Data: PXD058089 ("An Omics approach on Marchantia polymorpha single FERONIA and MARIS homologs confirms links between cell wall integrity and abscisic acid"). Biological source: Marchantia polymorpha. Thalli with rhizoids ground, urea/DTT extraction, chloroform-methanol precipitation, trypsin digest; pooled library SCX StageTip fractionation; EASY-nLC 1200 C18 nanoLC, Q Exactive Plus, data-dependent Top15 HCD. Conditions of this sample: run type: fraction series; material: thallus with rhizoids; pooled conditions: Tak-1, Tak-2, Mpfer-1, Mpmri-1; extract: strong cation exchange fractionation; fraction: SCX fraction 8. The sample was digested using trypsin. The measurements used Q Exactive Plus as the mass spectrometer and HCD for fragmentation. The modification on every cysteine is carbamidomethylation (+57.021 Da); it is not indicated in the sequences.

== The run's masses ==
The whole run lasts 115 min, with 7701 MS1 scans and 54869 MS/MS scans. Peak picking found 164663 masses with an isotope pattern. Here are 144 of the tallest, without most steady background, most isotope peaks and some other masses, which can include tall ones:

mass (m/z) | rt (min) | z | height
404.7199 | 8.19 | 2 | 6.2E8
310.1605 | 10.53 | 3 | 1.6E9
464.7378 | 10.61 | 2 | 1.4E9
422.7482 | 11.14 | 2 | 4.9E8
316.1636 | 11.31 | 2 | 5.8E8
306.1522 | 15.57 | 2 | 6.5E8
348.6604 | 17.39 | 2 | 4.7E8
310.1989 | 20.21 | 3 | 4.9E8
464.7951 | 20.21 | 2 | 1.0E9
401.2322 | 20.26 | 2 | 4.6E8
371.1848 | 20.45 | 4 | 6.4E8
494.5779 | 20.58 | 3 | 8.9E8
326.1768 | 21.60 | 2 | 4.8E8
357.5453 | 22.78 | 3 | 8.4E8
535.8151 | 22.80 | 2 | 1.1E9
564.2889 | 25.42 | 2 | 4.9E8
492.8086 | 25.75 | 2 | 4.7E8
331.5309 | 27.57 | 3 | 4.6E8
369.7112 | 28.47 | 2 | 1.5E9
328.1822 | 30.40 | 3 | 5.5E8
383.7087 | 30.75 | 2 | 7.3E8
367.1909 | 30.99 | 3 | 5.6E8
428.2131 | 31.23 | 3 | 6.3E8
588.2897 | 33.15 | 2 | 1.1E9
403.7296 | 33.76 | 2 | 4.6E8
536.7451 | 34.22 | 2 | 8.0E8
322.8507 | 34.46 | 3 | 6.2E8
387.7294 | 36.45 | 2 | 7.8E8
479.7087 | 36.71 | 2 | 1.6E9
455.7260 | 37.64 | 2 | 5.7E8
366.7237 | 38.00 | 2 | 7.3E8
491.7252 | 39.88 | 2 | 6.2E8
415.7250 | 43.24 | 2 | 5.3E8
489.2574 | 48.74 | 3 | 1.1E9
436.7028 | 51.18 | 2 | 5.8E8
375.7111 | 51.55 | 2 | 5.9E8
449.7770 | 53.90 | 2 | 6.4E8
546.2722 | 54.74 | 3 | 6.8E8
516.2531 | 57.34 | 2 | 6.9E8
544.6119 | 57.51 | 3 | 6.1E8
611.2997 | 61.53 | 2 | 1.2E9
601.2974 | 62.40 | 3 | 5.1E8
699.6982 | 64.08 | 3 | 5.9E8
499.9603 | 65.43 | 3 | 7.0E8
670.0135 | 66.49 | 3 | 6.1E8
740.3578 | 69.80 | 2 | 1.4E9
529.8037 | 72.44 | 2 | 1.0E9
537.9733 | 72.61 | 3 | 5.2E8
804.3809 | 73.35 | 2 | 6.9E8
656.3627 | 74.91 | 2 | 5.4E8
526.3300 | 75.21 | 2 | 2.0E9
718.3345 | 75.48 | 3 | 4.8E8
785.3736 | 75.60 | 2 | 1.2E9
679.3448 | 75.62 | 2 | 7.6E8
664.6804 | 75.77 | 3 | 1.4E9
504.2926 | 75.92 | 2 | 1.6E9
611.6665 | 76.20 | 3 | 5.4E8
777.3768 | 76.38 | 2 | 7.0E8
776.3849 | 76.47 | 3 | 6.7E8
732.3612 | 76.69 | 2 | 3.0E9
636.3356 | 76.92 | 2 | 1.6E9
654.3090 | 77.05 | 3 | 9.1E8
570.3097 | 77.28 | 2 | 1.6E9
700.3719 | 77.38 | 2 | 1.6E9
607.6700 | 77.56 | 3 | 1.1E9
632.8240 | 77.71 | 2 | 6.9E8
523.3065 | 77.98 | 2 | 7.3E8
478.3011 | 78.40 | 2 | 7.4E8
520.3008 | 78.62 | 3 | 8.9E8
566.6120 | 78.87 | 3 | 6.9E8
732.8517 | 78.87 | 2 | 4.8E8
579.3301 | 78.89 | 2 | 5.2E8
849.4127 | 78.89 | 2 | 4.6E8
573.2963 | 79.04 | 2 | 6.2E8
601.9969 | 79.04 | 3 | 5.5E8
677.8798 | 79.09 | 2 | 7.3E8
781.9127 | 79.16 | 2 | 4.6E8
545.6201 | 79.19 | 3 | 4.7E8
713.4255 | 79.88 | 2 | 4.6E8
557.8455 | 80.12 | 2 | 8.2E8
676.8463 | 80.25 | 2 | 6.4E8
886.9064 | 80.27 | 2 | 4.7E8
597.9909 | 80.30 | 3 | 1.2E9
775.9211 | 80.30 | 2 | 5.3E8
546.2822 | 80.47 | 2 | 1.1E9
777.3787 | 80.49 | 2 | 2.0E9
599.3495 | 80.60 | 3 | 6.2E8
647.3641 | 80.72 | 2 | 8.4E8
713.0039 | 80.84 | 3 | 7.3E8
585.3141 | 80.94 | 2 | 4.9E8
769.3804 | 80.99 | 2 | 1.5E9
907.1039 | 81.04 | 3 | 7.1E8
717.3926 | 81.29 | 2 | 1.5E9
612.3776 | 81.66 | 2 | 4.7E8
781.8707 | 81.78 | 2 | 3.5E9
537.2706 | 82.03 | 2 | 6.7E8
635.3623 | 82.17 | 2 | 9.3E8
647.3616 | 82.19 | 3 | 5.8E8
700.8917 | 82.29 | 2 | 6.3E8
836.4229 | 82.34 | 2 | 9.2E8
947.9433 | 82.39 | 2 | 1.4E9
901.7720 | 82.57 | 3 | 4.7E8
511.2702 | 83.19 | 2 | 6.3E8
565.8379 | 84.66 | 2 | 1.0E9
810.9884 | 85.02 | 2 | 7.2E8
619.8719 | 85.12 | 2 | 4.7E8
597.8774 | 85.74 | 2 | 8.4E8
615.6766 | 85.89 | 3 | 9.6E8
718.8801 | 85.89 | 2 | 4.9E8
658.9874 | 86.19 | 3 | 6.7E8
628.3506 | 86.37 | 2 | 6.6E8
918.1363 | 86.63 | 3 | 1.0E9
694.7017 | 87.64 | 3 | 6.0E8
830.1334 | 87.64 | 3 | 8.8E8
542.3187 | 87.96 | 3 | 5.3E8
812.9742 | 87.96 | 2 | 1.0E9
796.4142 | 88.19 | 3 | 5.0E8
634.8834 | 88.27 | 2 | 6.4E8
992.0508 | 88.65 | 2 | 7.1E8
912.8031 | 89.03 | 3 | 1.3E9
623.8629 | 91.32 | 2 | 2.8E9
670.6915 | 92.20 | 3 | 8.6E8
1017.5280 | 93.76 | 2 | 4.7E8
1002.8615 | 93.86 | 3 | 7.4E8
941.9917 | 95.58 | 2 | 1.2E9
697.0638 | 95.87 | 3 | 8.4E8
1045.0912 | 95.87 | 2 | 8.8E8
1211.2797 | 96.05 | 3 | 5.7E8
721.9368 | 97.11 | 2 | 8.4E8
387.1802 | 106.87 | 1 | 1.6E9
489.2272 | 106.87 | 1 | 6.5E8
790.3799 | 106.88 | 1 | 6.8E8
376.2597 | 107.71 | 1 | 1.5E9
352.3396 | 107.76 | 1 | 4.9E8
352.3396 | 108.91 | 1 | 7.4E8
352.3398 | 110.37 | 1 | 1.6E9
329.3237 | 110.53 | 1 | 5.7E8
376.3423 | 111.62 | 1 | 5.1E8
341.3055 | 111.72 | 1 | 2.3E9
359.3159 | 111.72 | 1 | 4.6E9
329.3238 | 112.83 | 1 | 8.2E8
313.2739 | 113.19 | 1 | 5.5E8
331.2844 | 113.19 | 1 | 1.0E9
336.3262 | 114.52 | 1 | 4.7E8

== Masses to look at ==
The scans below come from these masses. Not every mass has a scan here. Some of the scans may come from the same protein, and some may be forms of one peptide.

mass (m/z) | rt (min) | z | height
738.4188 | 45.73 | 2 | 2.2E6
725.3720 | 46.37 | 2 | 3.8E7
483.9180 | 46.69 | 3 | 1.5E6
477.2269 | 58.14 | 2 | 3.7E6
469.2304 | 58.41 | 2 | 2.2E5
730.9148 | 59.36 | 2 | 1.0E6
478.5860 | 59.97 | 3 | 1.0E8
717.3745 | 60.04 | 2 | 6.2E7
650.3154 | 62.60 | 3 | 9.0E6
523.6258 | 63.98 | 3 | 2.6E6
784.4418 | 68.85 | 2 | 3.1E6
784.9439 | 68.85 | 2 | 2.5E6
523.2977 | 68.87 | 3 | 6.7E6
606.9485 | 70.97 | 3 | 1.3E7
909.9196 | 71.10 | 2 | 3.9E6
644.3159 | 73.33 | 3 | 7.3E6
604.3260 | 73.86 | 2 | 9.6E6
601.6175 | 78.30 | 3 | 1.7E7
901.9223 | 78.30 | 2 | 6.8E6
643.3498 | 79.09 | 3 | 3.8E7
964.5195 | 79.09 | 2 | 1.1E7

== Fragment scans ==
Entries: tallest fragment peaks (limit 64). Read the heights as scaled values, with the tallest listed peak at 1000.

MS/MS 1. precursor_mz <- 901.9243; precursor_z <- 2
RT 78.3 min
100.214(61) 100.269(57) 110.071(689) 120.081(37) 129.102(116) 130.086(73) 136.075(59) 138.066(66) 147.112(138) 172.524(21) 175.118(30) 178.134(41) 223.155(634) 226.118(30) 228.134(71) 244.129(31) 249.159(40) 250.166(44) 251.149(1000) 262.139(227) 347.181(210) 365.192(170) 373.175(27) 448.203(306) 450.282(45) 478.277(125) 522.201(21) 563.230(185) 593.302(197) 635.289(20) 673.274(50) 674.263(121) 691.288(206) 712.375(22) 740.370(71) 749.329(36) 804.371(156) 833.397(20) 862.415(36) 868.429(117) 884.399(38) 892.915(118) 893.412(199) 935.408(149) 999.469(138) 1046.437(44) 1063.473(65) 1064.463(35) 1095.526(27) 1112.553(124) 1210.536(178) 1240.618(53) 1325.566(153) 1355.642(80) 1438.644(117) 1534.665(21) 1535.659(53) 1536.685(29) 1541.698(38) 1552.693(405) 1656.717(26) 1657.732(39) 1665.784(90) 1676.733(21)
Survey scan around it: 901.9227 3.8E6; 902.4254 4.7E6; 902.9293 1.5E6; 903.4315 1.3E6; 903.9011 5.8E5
Fragment annotation:
| m/z | ion |
|---|---|
| 147.112 | y1 |
| 262.139 | y2 |
| 448.203 | y4 |
| 563.230 | y5 |
| 691.288 | y6 |
| 804.371 | y7 |
| 935.408 | y8 |
| 1063.473 | y9 |
| 1210.536 | y10 |
| 1325.566 | y11 |
| 1438.644 | y12 |
| 1552.693 | y13 |
| 1665.784 | y14 |
| 833.397 | y14++ |
| 251.149 | b2 |
| 365.192 | b3 |
| 478.277 | b4 |
| 593.302 | b5 |
| 740.370 | b6 |
| 868.429 | b7 |
| 999.469 | b8 |
| 1112.553 | b9 |
| 1240.618 | b10 |
| 1355.642 | b11 |
| 1541.698 | b13 |
| 1656.717 | b14 |
| 129.102 | y1-H2O |
| 130.086 | y1-NH3 |
| 244.129 | y2-H2O |
| 373.175 | y3-H2O |
| 673.274 | y6-H2O |
| 674.263 | y6-NH3 |
| 1046.437 | y9-NH3 |
| 1535.659 | y13-NH3 |
| 347.181 | b3-H2O |
| 1095.526 | b9-NH3 |
| 223.155 | a2 |
| 450.282 | a4 |
| 712.375 | a6 |
| 892.915 | precursor-H2O++ |
| 893.412 | precursor-NH3++ |
| 228.134 | int. LN |
| 522.201 | int. DFQM |
| 110.071 | imm(H) |
| 120.081 | imm(F) |
| 1657.732 | b14 13C |
Peptide call: HLNLDFQMIQDGEDK
Match confidence: very strong

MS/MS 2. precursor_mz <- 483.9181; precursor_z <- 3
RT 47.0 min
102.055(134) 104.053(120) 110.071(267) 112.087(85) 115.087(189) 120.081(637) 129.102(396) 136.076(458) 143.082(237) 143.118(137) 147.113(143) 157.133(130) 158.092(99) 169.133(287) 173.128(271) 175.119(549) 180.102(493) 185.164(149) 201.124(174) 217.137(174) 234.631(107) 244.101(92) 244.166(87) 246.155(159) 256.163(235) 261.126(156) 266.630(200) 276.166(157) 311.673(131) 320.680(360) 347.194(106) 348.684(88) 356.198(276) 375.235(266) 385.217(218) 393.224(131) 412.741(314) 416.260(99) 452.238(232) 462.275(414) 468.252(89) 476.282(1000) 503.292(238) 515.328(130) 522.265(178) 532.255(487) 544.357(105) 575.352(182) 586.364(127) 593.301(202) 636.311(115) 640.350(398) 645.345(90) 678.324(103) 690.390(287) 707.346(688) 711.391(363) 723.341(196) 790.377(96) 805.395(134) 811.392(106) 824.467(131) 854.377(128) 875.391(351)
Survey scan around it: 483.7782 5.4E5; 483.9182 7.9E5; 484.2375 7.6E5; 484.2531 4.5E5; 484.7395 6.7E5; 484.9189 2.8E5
Fragment annotation:
| m/z | ion |
|---|---|
| 175.119 | y1 |
| 276.166 | y2 |
| 375.235 | y3 |
| 476.282 | y4 |
| 575.352 | y5 |
| 690.390 | y6 |
| 805.395 | y7 |
| 385.217 | b3 |
| 532.255 | b4 |
| 266.630 | b4++ |
| 645.345 | b5 |
| 875.391 | b7 |
| 158.092 | y1-NH3 |
| 120.081 | b2-NH3++ |
| 468.252 | b4-CH4SO |
| 811.392 | b7-CH4SO |
| 102.055 | imm(E) |
| 104.053 | imm(M) |
| 112.087 | imm(R-NH3) |
Peptide call: RVEM[+15.9949]LDDVTVTR
Match confidence: very strong
Looks chimeric with: LM[+15.9949]NAEFAR [z=2] - y2 246.155, b2 261.126, y3 393.224, y4 522.265, y5 593.301, y6 707.346, y7 854.377

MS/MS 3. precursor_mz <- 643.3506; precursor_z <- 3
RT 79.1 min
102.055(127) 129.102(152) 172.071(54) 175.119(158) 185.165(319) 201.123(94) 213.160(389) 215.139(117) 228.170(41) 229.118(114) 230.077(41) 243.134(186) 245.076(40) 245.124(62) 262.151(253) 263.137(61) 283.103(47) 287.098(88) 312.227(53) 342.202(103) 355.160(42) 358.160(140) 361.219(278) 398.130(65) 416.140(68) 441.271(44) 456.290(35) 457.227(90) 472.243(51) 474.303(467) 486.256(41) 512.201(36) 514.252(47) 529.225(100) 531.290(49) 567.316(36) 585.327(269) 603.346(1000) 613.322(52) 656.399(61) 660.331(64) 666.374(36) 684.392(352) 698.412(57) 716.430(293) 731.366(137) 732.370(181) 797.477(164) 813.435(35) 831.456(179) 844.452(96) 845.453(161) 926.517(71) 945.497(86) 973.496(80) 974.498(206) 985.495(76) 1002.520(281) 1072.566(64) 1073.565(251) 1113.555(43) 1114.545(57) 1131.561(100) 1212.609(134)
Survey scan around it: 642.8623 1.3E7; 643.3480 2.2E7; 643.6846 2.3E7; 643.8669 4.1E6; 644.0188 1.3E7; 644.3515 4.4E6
Fragment annotation:
| m/z | ion |
|---|---|
| 175.119 | y1 |
| 262.151 | y2 |
| 361.219 | y3 |
| 474.303 | y4 |
| 603.346 | y5 |
| 716.430 | y6 |
| 831.456 | y7 |
| 945.497 | y8 |
| 1002.520 | y9 |
| 1131.561 | y10 |
| 228.170 | b2 |
| 472.243 | b4 |
| 585.327 | b5 |
| 684.392 | b6 |
| 797.477 | b7 |
| 926.517 | b8 |
| 1212.609 | b11 |
| 245.124 | y2-NH3 |
| 456.290 | y4-H2O |
| 698.412 | y6-H2O |
| 985.495 | y9-NH3 |
| 1113.555 | y10-H2O |
| 1114.545 | y10-NH3 |
| 567.316 | b5-H2O |
| 656.399 | a6 |
| 172.071 | int. GN |
| 185.165 | int. LV-CO |
| 201.123 | int. DI-CO |
| 213.160 | int. LV |
| 215.139 | int. EL-CO |
| 229.118 | int. DI |
| 230.077 | int. ND |
| 243.134 | int. EL |
| 245.076 | int. DE |
| 287.098 | int. GND |
| 342.202 | int. ELV |
| 358.160 | int. DEL |
| 416.140 | int. EGND |
| 457.227 | int. DELV |
| 486.256 | int. KDEL |
| 102.055 | imm(E) |
Peptide call: VKDELVLEGNDIELVSR
Match confidence: very strong

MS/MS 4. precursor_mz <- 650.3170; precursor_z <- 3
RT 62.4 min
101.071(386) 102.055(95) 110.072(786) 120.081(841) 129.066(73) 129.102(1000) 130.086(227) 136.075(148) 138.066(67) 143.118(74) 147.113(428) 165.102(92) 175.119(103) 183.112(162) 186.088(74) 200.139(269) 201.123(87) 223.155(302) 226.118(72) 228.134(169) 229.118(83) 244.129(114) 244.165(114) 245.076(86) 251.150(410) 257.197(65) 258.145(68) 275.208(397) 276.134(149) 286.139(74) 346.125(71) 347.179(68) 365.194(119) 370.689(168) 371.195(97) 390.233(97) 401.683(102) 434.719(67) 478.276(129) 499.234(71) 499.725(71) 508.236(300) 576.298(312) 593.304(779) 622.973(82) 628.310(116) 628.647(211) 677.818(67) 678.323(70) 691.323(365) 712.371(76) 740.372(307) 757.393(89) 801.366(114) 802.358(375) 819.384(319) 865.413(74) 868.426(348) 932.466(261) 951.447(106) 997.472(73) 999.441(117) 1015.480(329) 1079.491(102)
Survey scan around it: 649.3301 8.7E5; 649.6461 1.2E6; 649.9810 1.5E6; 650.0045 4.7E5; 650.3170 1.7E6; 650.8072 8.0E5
Fragment annotation:
| m/z | ion |
|---|---|
| 147.113 | y1 |
| 275.208 | y2 |
| 390.233 | y3 |
| 576.298 | y5 |
| 691.323 | y6 |
| 819.384 | y7 |
| 932.466 | y8 |
| 677.818 | y11++ |
| 251.150 | b2 |
| 365.194 | b3 |
| 478.276 | b4 |
| 593.304 | b5 |
| 740.372 | b6 |
| 370.689 | b6++ |
| 868.426 | b7 |
| 434.719 | b7++ |
| 508.236 | b8++ |
| 129.102 | y1-H2O |
| 130.086 | y1-NH3 |
| 257.197 | y2-H2O |
| 801.366 | y7-H2O |
| 802.358 | y7-NH3 |
| 401.683 | y7-NH3++ |
| 347.179 | b3-H2O |
| 499.234 | b8-H2O++ |
| 499.725 | b8-NH3++ |
| 223.155 | a2 |
| 628.310 | precursor-CH4SO+++ |
| 200.139 | int. LN-CO |
| 201.123 | int. LD-CO |
| 228.134 | int. LN |
| 229.118 | int. LD |
| 244.129 | int. DK |
| 245.076 | int. ED |
| 276.134 | int. FQ |
| 101.071 | imm(Q) |
| 102.055 | imm(E) |
| 110.072 | imm(H) |
| 120.081 | imm(F) |
| 628.647 | precursor-CH4SO+++ 13C |
| 678.323 | y11++ 13C |
Peptide call: HLNLDFQM[+15.9949]IQDGEDKK selected as M+2
Match confidence: very strong

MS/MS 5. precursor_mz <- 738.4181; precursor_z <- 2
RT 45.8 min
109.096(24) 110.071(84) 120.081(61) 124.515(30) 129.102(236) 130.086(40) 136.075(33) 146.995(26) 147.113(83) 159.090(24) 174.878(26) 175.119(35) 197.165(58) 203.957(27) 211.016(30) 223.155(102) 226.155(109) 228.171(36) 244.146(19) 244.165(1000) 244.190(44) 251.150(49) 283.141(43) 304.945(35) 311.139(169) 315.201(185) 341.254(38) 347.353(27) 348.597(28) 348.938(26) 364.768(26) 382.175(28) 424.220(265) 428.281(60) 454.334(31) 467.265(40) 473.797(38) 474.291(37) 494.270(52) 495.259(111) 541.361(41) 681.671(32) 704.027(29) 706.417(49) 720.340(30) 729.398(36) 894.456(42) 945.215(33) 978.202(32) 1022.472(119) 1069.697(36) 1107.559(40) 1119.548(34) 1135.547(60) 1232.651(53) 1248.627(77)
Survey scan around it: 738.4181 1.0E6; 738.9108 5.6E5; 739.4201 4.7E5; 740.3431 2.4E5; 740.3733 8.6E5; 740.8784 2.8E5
Fragment annotation:
| m/z | ion |
|---|---|
| 147.113 | y1 |
| 244.165 | y2 |
| 1022.472 | y9 |
| 1135.547 | y10 |
| 1248.627 | y11 |
| 228.171 | b2 |
| 341.254 | b3 |
| 454.334 | b4 |
| 541.361 | b5 |
| 1119.548 | b10 |
| 1232.651 | b11 |
| 129.102 | y1-H2O |
| 130.086 | y1-NH3 |
| 226.155 | y2-H2O |
| 494.270 | b9-NH3++ |
| 729.398 | precursor-H2O++ |
Peptide call: KVILSSQTM[+15.9949]DIPK
Match confidence: strong

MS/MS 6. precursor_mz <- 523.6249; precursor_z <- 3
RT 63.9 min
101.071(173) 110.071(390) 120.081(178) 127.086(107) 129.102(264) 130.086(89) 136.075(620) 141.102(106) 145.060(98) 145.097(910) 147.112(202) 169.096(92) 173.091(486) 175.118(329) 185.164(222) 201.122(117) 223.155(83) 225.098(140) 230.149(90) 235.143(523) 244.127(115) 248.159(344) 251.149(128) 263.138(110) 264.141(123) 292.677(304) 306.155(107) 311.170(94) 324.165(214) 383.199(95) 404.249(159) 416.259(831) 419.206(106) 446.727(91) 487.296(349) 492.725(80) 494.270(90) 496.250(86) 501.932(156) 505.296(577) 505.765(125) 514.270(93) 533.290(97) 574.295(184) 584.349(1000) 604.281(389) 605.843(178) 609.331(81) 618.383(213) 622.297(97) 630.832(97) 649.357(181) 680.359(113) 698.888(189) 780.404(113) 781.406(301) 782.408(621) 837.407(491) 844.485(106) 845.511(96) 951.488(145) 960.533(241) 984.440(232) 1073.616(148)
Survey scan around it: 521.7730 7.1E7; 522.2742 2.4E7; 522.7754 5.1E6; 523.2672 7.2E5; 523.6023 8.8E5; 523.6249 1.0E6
Fragment annotation:
| m/z | ion |
|---|---|
| 147.112 | y1 |
| 248.159 | y2 |
| 404.249 | y4 |
| 505.296 | y5 |
| 618.383 | y6 |
| 845.511 | y8 |
| 960.533 | y9 |
| 1073.616 | y10 |
| 605.843 | y11++ |
| 649.357 | y12++ |
| 698.888 | y13++ |
| 173.091 | b2 |
| 496.250 | b5 |
| 609.331 | b6 |
| 951.488 | b9 |
| 129.102 | y1-H2O |
| 130.086 | y1-NH3 |
| 230.149 | y2-H2O |
| 145.097 | a2 |
| 306.155 | int. VSH-H2O |
| 324.165 | int. VSH |
| 110.071 | imm(H) |
Peptide call: TAVSHIN[+0.9840]NLITGVTK
Match confidence: moderate
Other possibilities: TAVSHINN[+0.9840]LITGVTK [very weak]
The site of the modification is ambiguous.

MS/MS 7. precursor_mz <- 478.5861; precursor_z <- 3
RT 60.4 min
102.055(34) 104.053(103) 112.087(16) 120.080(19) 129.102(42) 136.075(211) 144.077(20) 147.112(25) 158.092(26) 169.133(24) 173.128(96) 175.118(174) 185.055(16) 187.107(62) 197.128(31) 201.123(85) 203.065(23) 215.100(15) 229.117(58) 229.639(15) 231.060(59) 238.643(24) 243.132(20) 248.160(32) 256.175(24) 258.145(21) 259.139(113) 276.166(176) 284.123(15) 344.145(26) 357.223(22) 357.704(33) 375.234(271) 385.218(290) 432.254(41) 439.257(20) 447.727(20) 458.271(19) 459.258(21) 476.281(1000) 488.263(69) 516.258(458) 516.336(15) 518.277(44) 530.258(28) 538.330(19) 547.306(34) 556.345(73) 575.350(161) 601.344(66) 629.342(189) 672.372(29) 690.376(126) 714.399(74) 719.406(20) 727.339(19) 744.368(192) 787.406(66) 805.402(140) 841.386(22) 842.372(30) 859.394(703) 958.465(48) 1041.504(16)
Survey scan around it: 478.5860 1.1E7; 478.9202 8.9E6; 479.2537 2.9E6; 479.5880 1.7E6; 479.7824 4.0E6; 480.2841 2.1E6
Compared with scan 2, this peptide measures about 16.00 Da lighter. Shared peaks include that scan's b3, y1, y2, y3, y4, y5, y6 and y7. Shifted by that mass: that scan's b4 to 516.258, b5 to 629.342, b7 to 859.394.
Fragment annotation:
| m/z | ion |
|---|---|
| 175.118 | y1 |
| 276.166 | y2 |
| 375.234 | y3 |
| 476.281 | y4 |
| 238.643 | y4++ |
| 575.350 | y5 |
| 690.376 | y6 |
| 805.402 | y7 |
| 256.175 | b2 |
| 385.218 | b3 |
| 516.258 | b4 |
| 629.342 | b5 |
| 744.368 | b6 |
| 859.394 | b7 |
| 958.465 | b8 |
| 530.258 | b9++ |
| 158.092 | y1-NH3 |
| 259.139 | y2-NH3 |
| 458.271 | y4-H2O |
| 459.258 | y4-NH3 |
| 229.639 | y4-H2O++ |
| 672.372 | y6-H2O |
| 120.080 | b2-NH3++ |
| 727.339 | b6-NH3 |
| 841.386 | b7-H2O |
| 842.372 | b7-NH3 |
| 1041.504 | b9-H2O |
| 357.223 | a3 |
| 488.263 | a4 |
| 601.344 | a5 |
| 173.128 | int. VT-CO |
| 187.107 | int. DV-CO |
| 201.123 | int. VT |
| 203.065 | int. DD-CO |
| 215.100 | int. DV |
| 229.117 | int. VE |
| 231.060 | int. DD |
| 344.145 | int. LDD |
| 102.055 | imm(E) |
| 104.053 | imm(M) |
| 112.087 | imm(R-NH3) |
Peptide call: RVEMLDDVTVTR
Match confidence: very strong

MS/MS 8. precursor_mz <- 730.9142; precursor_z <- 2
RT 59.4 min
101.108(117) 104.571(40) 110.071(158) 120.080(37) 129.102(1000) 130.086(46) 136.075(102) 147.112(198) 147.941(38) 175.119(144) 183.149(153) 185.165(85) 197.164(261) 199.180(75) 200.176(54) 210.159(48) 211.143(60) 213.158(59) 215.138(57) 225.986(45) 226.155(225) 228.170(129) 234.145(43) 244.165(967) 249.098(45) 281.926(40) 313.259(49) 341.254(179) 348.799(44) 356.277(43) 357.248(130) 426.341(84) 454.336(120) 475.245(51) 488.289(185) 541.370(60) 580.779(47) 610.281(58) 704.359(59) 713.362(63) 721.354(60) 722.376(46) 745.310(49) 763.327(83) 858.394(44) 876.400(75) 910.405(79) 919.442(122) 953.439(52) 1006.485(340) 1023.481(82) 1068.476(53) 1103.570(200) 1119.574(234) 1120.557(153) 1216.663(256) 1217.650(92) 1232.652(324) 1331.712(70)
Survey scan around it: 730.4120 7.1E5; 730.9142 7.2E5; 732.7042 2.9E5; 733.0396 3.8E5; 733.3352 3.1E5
Fragment annotation:
| m/z | ion |
|---|---|
| 147.112 | y1 |
| 244.165 | y2 |
| 357.248 | y3 |
| 704.359 | y6 |
| 919.442 | y8 |
| 1006.485 | y9 |
| 1119.574 | y10 |
| 1232.652 | y11 |
| 1331.712 | y12 |
| 228.170 | b2 |
| 341.254 | b3 |
| 454.336 | b4 |
| 541.370 | b5 |
| 1103.570 | b10 |
| 1216.663 | b11 |
| 129.102 | y1-H2O |
| 130.086 | y1-NH3 |
| 226.155 | y2-H2O |
| 210.159 | b2-H2O |
| 211.143 | b2-NH3 |
| 101.108 | a1 |
| 200.176 | a2 |
| 313.259 | a3 |
| 426.341 | a4 |
| 185.165 | int. VI-CO |
| 213.158 | int. VI |
Peptide call: KVILSSQTMDIPK selected as M+1
Match confidence: very strong

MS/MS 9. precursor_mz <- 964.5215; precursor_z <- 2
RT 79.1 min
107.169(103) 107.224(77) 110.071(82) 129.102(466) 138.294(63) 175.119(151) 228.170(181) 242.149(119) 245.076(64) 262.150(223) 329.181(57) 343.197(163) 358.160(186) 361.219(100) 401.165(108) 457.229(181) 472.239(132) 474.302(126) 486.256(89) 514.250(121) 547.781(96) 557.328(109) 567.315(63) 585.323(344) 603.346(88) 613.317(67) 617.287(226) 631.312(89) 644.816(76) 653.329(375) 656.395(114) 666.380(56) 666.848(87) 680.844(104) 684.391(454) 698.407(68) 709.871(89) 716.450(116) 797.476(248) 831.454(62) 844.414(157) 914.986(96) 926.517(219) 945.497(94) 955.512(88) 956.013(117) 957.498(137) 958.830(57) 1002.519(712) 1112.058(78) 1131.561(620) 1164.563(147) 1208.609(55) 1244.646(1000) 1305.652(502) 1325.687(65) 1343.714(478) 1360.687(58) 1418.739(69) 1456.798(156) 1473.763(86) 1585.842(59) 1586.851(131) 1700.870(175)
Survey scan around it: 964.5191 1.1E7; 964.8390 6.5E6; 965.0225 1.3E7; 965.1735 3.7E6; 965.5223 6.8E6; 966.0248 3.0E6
Same neutral mass as scan 3, at another charge and at about the same time. Recurring here: scan 3's y2, y3, y4, y5, y7, y8, y9 and y10.
Fragment annotation:
| m/z | ion |
|---|---|
| 175.119 | y1 |
| 262.150 | y2 |
| 361.219 | y3 |
| 474.302 | y4 |
| 603.346 | y5 |
| 831.454 | y7 |
| 945.497 | y8 |
| 1002.519 | y9 |
| 1131.561 | y10 |
| 1244.646 | y11 |
| 1343.714 | y12 |
| 1456.798 | y13 |
| 1585.842 | y14 |
| 1700.870 | y15 |
| 914.986 | y16++ |
| 228.170 | b2 |
| 343.197 | b3 |
| 472.239 | b4 |
| 585.323 | b5 |
| 684.391 | b6 |
| 797.476 | b7 |
| 926.517 | b8 |
| 1325.687 | b12 |
| 567.315 | b5-H2O |
| 666.380 | b6-H2O |
| 557.328 | a5 |
| 656.395 | a6 |
| 955.512 | precursor-H2O++ |
| 956.013 | precursor-NH3++ |
| 245.076 | int. DE |
| 358.160 | int. DEL |
| 457.229 | int. DELV |
| 486.256 | int. KDEL |
Peptide call: VKDELVLEGNDIELVSR
Match confidence: very strong

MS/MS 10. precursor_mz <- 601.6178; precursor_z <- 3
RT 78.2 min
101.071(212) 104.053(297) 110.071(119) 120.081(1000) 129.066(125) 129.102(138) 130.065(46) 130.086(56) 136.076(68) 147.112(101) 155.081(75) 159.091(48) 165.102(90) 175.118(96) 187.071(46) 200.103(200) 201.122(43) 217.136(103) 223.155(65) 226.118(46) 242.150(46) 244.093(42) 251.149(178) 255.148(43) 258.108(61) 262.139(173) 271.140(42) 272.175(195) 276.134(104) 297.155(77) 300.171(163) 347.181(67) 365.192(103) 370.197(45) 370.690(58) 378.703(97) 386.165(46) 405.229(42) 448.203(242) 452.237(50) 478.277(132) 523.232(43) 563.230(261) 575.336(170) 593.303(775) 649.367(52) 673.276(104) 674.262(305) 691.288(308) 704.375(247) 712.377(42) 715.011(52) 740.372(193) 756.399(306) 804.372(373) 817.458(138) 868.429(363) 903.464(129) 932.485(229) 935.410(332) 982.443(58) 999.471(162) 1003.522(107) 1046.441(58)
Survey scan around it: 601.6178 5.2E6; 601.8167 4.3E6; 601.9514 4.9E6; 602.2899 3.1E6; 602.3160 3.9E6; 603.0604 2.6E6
The same neutral mass as scan 1, in a different charge state and at about the same time. Recurring here: that scan's b8, y1, y2, y4, y5, y6, y7 and y8.
Fragment annotation:
| m/z | ion |
|---|---|
| 147.112 | y1 |
| 262.139 | y2 |
| 448.203 | y4 |
| 563.230 | y5 |
| 691.288 | y6 |
| 804.372 | y7 |
| 935.410 | y8 |
| 251.149 | b2 |
| 365.192 | b3 |
| 478.277 | b4 |
| 593.303 | b5 |
| 297.155 | b5++ |
| 740.372 | b6 |
| 370.690 | b6++ |
| 868.429 | b7 |
| 999.471 | b8 |
| 129.102 | y1-H2O |
| 130.086 | y1-NH3 |
| 673.276 | y6-H2O |
| 674.262 | y6-NH3 |
| 1046.441 | y9-NH3 |
| 523.232 | y9-H2O++ |
| 347.181 | b3-H2O |
| 982.443 | b8-NH3 |
| 223.155 | a2 |
| 712.377 | a6 |
| 187.071 | int. GE |
| 242.150 | int. IQ |
| 244.093 | int. QD |
| 276.134 | int. FQ |
| 101.071 | imm(Q) |
| 104.053 | imm(M) |
| 110.071 | imm(H) |
| 120.081 | imm(F) |
Peptide call: HLNLDFQMIQDGEDK
Match confidence: very strong

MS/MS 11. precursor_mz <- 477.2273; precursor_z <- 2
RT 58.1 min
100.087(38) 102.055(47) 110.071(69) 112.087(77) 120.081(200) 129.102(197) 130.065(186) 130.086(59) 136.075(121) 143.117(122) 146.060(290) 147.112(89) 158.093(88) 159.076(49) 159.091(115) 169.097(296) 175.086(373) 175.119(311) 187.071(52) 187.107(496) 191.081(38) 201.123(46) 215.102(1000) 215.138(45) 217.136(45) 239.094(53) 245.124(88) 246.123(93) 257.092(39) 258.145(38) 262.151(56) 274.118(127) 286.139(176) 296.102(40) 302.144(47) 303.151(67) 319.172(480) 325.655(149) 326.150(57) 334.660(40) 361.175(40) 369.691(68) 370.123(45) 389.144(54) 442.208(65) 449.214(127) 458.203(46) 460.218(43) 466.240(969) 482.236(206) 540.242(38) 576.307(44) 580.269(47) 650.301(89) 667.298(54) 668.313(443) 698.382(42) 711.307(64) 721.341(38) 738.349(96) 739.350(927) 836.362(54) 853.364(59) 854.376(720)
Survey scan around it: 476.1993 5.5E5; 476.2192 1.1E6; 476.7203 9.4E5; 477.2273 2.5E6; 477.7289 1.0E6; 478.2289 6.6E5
Fragment annotation:
| m/z | ion |
|---|---|
| 175.119 | y1 |
| 262.151 | y2 |
| 319.172 | y3 |
| 466.240 | y4 |
| 668.313 | y5 |
| 334.660 | y5++ |
| 739.350 | y6 |
| 854.376 | y7 |
| 215.102 | b2 |
| 286.139 | b3 |
| 158.093 | y1-NH3 |
| 245.124 | y2-NH3 |
| 302.144 | y3-NH3 |
| 449.214 | y4-NH3 |
| 650.301 | y5-H2O |
| 325.655 | y5-H2O++ |
| 326.150 | y5-NH3++ |
| 721.341 | y6-H2O |
| 361.175 | y6-H2O++ |
| 836.362 | y7-H2O |
| 187.107 | a2 |
| 258.145 | a3 |
| 159.076 | int. DA-CO |
| 187.071 | int. DA |
| 246.123 | int. AW[+15.9949]-CO |
| 274.118 | int. AW[+15.9949] |
| 389.144 | int. DAW[+15.9949] |
| 112.087 | imm(R-NH3) |
| 120.081 | imm(F) |
| 159.091 | imm(W) |
Peptide call: VDAW[+15.9949]FGSR
Match confidence: moderate

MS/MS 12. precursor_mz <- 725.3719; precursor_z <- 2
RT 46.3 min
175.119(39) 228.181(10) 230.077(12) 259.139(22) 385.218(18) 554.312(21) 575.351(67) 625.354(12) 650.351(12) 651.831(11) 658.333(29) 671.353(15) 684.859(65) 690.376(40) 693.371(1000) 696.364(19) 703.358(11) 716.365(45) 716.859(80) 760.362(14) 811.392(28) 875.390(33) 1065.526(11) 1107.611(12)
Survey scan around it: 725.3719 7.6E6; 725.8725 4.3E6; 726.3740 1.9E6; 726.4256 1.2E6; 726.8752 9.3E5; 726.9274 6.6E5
Same neutral mass as scan 2, in a different charge state. Shared peaks include scan 2's b3, b7, y1, y5 and y6.
Fragment annotation:
| m/z | ion |
|---|---|
| 175.119 | y1 |
| 575.351 | y5 |
| 690.376 | y6 |
| 1065.526 | y9 |
| 385.218 | b3 |
| 760.362 | b6 |
| 875.390 | b7 |
| 259.139 | y2-NH3 |
| 696.364 | b6-CH4SO |
| 811.392 | b7-CH4SO |
| 228.181 | a2 |
| 693.371 | precursor-CH4SO++ |
| 716.365 | precursor-H2O++ |
| 716.859 | precursor-NH3++ |
Peptide call: RVEM[+15.9949]LDDVTVTR
Match confidence: strong

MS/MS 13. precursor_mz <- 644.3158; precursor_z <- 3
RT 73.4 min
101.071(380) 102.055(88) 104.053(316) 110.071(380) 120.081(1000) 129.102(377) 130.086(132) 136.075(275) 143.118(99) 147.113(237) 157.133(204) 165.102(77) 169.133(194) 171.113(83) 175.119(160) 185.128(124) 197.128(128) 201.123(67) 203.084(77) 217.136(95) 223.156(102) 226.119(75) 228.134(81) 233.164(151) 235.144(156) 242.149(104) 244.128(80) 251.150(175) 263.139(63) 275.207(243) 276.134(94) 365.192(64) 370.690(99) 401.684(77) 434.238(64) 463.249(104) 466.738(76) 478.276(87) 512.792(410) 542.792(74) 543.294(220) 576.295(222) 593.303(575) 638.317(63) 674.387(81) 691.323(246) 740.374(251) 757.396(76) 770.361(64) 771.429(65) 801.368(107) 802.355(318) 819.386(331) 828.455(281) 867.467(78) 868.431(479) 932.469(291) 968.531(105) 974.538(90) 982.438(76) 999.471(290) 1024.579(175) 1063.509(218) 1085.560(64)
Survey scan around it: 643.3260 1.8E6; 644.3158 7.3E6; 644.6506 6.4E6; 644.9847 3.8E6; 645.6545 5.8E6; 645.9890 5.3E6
Against scan 1, the neutral mass is about 128.09 Da heavier. Shared peaks include scan 1's b2, b3, b4, b5, b6, b7, b8 and y1. Moved by the same mass: scan 1's y4 to 576.295 (y5 here), y5 to 691.323 (y6 here), y6 to 819.386 (y7 here), y7 to 932.469 (y8 here), y8 to 1063.509 (y9 here).
Fragment annotation:
| m/z | ion |
|---|---|
| 147.113 | y1 |
| 275.207 | y2 |
| 576.295 | y5 |
| 691.323 | y6 |
| 819.386 | y7 |
| 932.469 | y8 |
| 466.738 | y8++ |
| 1063.509 | y9 |
| 251.150 | b2 |
| 365.192 | b3 |
| 478.276 | b4 |
| 593.303 | b5 |
| 740.374 | b6 |
| 370.690 | b6++ |
| 868.431 | b7 |
| 999.471 | b8 |
| 129.102 | y1-H2O |
| 130.086 | y1-NH3 |
| 801.368 | y7-H2O |
| 802.355 | y7-NH3 |
| 401.684 | y7-NH3++ |
| 982.438 | b8-NH3 |
| 223.156 | a2 |
| 638.317 | precursor-H2O+++ |
| 228.134 | int. LN |
| 242.149 | int. IQ |
| 244.128 | int. DK |
| 276.134 | int. FQ |
| 101.071 | imm(Q) |
| 102.055 | imm(E) |
| 104.053 | imm(M) |
| 110.071 | imm(H) |
| 120.081 | imm(F) |
Peptide call: HLNLDFQMIQDGEDKK
Match confidence: very strong

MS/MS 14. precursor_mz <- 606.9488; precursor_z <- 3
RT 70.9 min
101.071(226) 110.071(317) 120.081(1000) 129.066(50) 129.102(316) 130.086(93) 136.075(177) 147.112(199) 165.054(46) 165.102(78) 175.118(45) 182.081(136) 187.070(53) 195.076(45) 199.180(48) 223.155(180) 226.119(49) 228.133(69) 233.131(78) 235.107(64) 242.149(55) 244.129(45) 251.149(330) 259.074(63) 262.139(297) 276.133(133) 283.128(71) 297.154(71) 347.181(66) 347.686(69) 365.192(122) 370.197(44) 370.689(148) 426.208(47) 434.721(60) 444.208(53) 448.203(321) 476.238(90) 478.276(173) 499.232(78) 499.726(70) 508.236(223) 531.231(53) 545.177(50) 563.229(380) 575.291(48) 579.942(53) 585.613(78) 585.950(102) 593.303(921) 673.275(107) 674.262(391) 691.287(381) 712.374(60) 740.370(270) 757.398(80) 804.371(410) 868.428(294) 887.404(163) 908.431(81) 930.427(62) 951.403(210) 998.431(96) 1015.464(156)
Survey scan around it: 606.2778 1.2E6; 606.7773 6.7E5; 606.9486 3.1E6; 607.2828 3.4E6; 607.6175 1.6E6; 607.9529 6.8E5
Compared with scan 1, this peptide measures about 15.99 Da heavier. Recurring here: that scan's b6, b7, y1, y2, y4, y5, y6 and y7. Moved by the same mass: scan 1's b8 to 1015.464, y8 to 951.403.
Fragment annotation:
| m/z | ion |
|---|---|
| 147.112 | y1 |
| 262.139 | y2 |
| 448.203 | y4 |
| 563.229 | y5 |
| 691.287 | y6 |
| 804.371 | y7 |
| 951.403 | y8 |
| 251.149 | b2 |
| 365.192 | b3 |
| 478.276 | b4 |
| 593.303 | b5 |
| 297.154 | b5++ |
| 740.370 | b6 |
| 370.689 | b6++ |
| 868.428 | b7 |
| 434.721 | b7++ |
| 1015.464 | b8 |
| 508.236 | b8++ |
| 129.102 | y1-H2O |
| 130.086 | y1-NH3 |
| 244.129 | y2-H2O |
| 673.275 | y6-H2O |
| 674.262 | y6-NH3 |
| 887.404 | y8-CH4SO |
| 531.231 | y9-H2O++ |
| 347.181 | b3-H2O |
| 575.291 | b5-H2O |
| 426.208 | b7-NH3++ |
| 998.431 | b8-NH3 |
| 499.232 | b8-H2O++ |
| 499.726 | b8-NH3++ |
| 223.155 | a2 |
| 712.374 | a6 |
| 585.613 | precursor-CH4SO+++ |
| 187.070 | int. GE |
| 228.133 | int. LN |
| 242.149 | int. IQ |
| 276.133 | int. FQ |
| 101.071 | imm(Q) |
| 110.071 | imm(H) |
| 120.081 | imm(F) |
| 585.950 | precursor-CH4SO+++ 13C |
Peptide call: HLNLDFQM[+15.9949]IQDGEDK
Match confidence: very strong

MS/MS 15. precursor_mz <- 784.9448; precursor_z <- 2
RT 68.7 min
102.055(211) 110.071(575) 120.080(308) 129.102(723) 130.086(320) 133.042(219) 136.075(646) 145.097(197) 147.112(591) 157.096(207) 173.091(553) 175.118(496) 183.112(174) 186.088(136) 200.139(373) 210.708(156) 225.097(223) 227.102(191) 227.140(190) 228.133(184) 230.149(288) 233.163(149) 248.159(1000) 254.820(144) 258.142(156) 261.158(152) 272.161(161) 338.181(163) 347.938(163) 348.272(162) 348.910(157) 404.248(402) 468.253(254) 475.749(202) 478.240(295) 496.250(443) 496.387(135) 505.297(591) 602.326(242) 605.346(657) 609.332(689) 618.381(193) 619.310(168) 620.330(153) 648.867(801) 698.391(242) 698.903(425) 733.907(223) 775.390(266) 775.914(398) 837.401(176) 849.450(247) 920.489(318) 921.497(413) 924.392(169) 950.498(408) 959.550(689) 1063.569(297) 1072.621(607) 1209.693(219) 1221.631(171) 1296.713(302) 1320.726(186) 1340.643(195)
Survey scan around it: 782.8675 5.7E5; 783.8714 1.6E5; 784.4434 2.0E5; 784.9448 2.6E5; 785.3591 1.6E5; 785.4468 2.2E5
Fragment annotation:
| m/z | ion |
|---|---|
| 147.112 | y1 |
| 248.159 | y2 |
| 404.248 | y4 |
| 505.297 | y5 |
| 618.381 | y6 |
| 959.550 | y9 |
| 1072.621 | y10 |
| 1209.693 | y11 |
| 605.346 | y11++ |
| 1296.713 | y12 |
| 648.867 | y12++ |
| 698.391 | y13++ |
| 733.907 | y14++ |
| 173.091 | b2 |
| 272.161 | b3 |
| 496.250 | b5 |
| 609.332 | b6 |
| 837.401 | b8 |
| 950.498 | b9 |
| 475.749 | b9++ |
| 1063.569 | b10 |
| 1221.631 | b12 |
| 1320.726 | b13 |
| 129.102 | y1-H2O |
| 130.086 | y1-NH3 |
| 230.149 | y2-H2O |
| 478.240 | b5-H2O |
| 602.326 | b12-H2O++ |
| 145.097 | a2 |
| 468.253 | a5 |
| 775.914 | precursor-NH3++ |
| 157.096 | int. GV |
| 200.139 | int. IN-CO |
| 225.097 | int. SH |
| 228.133 | int. IN |
| 258.142 | int. AVS |
| 338.181 | int. SHI |
| 110.071 | imm(H) |
Peptide call: TAVSHINNLITGVTK selected as M+1
Match confidence: very strong

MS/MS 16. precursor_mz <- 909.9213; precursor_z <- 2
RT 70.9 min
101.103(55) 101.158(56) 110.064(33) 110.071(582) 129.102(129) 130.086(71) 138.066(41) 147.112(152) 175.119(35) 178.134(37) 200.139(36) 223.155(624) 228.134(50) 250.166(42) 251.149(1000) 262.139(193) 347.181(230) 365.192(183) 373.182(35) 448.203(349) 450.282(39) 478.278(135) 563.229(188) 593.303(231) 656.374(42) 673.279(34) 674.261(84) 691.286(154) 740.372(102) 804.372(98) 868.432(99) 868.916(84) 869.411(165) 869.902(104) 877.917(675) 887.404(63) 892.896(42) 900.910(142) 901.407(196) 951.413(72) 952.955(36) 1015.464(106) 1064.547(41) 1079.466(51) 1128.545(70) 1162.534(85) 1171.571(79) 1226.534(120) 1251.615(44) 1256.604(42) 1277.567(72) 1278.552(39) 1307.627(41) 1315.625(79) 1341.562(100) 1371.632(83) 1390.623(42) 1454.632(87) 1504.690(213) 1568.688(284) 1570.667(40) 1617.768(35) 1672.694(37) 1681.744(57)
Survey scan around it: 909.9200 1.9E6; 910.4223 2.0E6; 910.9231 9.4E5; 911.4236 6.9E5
The same neutral mass as scan 14, at another charge and at about the same time. Shared peaks include scan 14's b8, y1, y2, y4, y5, y6, y7 and y8.
Fragment annotation:
| m/z | ion |
|---|---|
| 147.112 | y1 |
| 262.139 | y2 |
| 448.203 | y4 |
| 563.229 | y5 |
| 691.286 | y6 |
| 804.372 | y7 |
| 951.413 | y8 |
| 1079.466 | y9 |
| 1226.534 | y10 |
| 1341.562 | y11 |
| 1454.632 | y12 |
| 1568.688 | y13 |
| 251.149 | b2 |
| 365.192 | b3 |
| 478.278 | b4 |
| 593.303 | b5 |
| 740.372 | b6 |
| 868.432 | b7 |
| 1015.464 | b8 |
| 1128.545 | b9 |
| 1256.604 | b10 |
| 1371.632 | b11 |
| 129.102 | y1-H2O |
| 130.086 | y1-NH3 |
| 673.279 | y6-H2O |
| 674.261 | y6-NH3 |
| 887.404 | y8-CH4SO |
| 1162.534 | y10-CH4SO |
| 1277.567 | y11-CH4SO |
| 1504.690 | y13-CH4SO |
| 1617.768 | y14-CH4SO |
| 347.181 | b3-H2O |
| 1064.547 | b9-CH4SO |
| 1307.627 | b11-CH4SO |
| 223.155 | a2 |
| 450.282 | a4 |
| 877.917 | precursor-CH4SO++ |
| 900.910 | precursor-H2O++ |
| 901.407 | precursor-NH3++ |
| 200.139 | int. LN-CO |
| 228.134 | int. LN |
| 110.071 | imm(H) |
Peptide call: HLNLDFQM[+15.9949]IQDGEDK
Match confidence: very strong

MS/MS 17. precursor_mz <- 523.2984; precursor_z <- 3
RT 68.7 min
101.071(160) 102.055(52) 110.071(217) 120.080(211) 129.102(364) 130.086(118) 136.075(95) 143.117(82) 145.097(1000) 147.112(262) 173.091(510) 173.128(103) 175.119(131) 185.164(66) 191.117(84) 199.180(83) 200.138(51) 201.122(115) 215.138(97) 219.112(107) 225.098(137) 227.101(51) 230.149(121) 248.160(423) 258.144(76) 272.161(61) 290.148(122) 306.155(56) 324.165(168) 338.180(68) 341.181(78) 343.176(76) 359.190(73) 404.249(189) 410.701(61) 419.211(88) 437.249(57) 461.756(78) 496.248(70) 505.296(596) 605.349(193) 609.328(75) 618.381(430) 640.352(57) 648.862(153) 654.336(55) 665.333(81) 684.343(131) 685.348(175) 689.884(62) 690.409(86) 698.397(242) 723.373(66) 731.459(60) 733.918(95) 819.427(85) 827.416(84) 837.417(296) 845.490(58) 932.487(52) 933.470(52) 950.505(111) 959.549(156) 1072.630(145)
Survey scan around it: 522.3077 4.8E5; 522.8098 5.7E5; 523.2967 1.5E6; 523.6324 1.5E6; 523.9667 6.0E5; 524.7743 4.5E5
Fragment annotation:
| m/z | ion |
|---|---|
| 147.112 | y1 |
| 248.160 | y2 |
| 404.249 | y4 |
| 505.296 | y5 |
| 618.381 | y6 |
| 731.459 | y7 |
| 959.549 | y9 |
| 1072.630 | y10 |
| 605.349 | y11++ |
| 648.862 | y12++ |
| 698.397 | y13++ |
| 733.918 | y14++ |
| 173.091 | b2 |
| 272.161 | b3 |
| 359.190 | b4 |
| 496.248 | b5 |
| 609.328 | b6 |
| 723.373 | b7 |
| 837.417 | b8 |
| 419.211 | b8++ |
| 950.505 | b9 |
| 129.102 | y1-H2O |
| 130.086 | y1-NH3 |
| 230.149 | y2-H2O |
| 640.352 | y12-NH3++ |
| 689.884 | y13-NH3++ |
| 341.181 | b4-H2O |
| 410.701 | b8-NH3++ |
| 932.487 | b9-H2O |
| 933.470 | b9-NH3 |
| 145.097 | a2 |
| 173.128 | int. VT-CO |
| 201.122 | int. VT |
| 215.138 | int. IT |
| 225.098 | int. SH |
| 258.144 | int. AVS |
| 306.155 | int. VSH-H2O |
| 324.165 | int. VSH |
| 338.180 | int. SHI |
| 437.249 | int. VSHI |
| 110.071 | imm(H) |
Peptide call: TAVSHINNLITGVTK
Match confidence: very strong

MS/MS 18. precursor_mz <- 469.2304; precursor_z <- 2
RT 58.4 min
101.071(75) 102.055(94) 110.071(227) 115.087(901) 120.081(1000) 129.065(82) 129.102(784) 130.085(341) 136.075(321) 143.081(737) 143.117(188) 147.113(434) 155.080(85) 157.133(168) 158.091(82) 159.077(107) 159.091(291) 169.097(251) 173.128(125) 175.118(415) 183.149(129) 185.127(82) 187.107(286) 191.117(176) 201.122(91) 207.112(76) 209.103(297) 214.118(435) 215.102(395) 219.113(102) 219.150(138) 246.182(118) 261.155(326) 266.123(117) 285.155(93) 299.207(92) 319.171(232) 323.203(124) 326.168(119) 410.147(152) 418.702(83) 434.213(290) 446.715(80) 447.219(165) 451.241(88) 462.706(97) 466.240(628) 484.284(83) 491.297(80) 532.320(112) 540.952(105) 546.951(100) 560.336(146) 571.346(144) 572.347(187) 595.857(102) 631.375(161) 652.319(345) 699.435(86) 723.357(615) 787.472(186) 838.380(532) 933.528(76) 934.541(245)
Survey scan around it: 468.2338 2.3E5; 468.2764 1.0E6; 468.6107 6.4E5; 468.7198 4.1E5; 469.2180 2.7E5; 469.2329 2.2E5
Fragment annotation:
| m/z | ion |
|---|---|
| 175.118 | y1 |
| 319.171 | y3 |
| 466.240 | y4 |
| 652.319 | y5 |
| 723.357 | y6 |
| 838.380 | y7 |
| 215.102 | b2 |
| 158.091 | y1-NH3 |
| 187.107 | a2 |
| 120.081 | imm(F) |
| 159.091 | imm(W) |
Peptide call: VDAWFGSR
Match confidence: very strong
Looks chimeric with: AAAAAIFSKPEVVK [z=3] - b2 143.081, y1 147.113, b3 214.118, y2 246.182, b4 285.155, y5 571.346, y6 699.435

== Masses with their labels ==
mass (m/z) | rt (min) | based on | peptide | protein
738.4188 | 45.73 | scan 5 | KVILSSQTM[+15.9949]DIPK | Large ribosomal subunit protein uL6 alpha-beta domain-containing protein (A0A176WLA8)
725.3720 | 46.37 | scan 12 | RVEM[+15.9949]LDDVTVTR | Large ribosomal subunit protein uL6 alpha-beta domain-containing protein (A0A176WLA8)
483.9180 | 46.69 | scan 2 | RVEM[+15.9949]LDDVTVTR | Large ribosomal subunit protein uL6 alpha-beta domain-containing protein (A0A176WLA8)
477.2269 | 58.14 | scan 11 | VDAW[+15.9949]FGSR (uncertain) | Large ribosomal subunit protein uL6 alpha-beta domain-containing protein (A0A176WLA8), if the peptide is right
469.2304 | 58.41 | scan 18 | VDAWFGSR | Large ribosomal subunit protein uL6 alpha-beta domain-containing protein (A0A176WLA8)
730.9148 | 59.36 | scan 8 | KVILSSQTMDIPK selected as M+1 | Large ribosomal subunit protein uL6 alpha-beta domain-containing protein (A0A176WLA8)
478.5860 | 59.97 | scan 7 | RVEMLDDVTVTR | Large ribosomal subunit protein uL6 alpha-beta domain-containing protein (A0A176WLA8)
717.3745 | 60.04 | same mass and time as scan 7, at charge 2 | RVEMLDDVTVTR | Large ribosomal subunit protein uL6 alpha-beta domain-containing protein (A0A176WLA8)
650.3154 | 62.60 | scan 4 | HLNLDFQM[+15.9949]IQDGEDKK selected as M+2 | Large ribosomal subunit protein uL6 alpha-beta domain-containing protein (A0A176WLA8)
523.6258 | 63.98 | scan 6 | TAVSHIN[+0.9840]NLITGVTK (site uncertain) | Large ribosomal subunit protein uL6 alpha-beta domain-containing protein (A0A176WLA8)
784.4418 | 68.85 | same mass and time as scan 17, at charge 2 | TAVSHINNLITGVTK | Large ribosomal subunit protein uL6 alpha-beta domain-containing protein (A0A176WLA8)
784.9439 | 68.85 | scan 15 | TAVSHINNLITGVTK selected as M+1 | Large ribosomal subunit protein uL6 alpha-beta domain-containing protein (A0A176WLA8)
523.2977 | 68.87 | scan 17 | TAVSHINNLITGVTK | Large ribosomal subunit protein uL6 alpha-beta domain-containing protein (A0A176WLA8)
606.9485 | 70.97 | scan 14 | HLNLDFQM[+15.9949]IQDGEDK | Large ribosomal subunit protein uL6 alpha-beta domain-containing protein (A0A176WLA8)
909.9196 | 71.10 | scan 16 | HLNLDFQM[+15.9949]IQDGEDK | Large ribosomal subunit protein uL6 alpha-beta domain-containing protein (A0A176WLA8)
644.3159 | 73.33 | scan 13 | HLNLDFQMIQDGEDKK | Large ribosomal subunit protein uL6 alpha-beta domain-containing protein (A0A176WLA8)
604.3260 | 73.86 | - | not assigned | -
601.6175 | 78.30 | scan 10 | HLNLDFQMIQDGEDK | Large ribosomal subunit protein uL6 alpha-beta domain-containing protein (A0A176WLA8)
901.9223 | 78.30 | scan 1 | HLNLDFQMIQDGEDK | Large ribosomal subunit protein uL6 alpha-beta domain-containing protein (A0A176WLA8)
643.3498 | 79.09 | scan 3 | VKDELVLEGNDIELVSR | Large ribosomal subunit protein uL6 alpha-beta domain-containing protein (A0A176WLA8)
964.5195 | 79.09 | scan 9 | VKDELVLEGNDIELVSR | Large ribosomal subunit protein uL6 alpha-beta domain-containing protein (A0A176WLA8)

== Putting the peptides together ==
- Scans 1, 2, 3, 4, 5, 6, 7, 8, 9, 10, 12, 13, 14, 15, 16, 17 and 18: 7 peptides of Large ribosomal subunit protein uL6 alpha-beta domain-containing protein (AXG93_1913s1940, A0A176WLA8). These scans cover residues 2-14, 40-55, 58-65, 73-87, 126-137 and 141-157 of its 192 residues. Scan 11 may belong here too.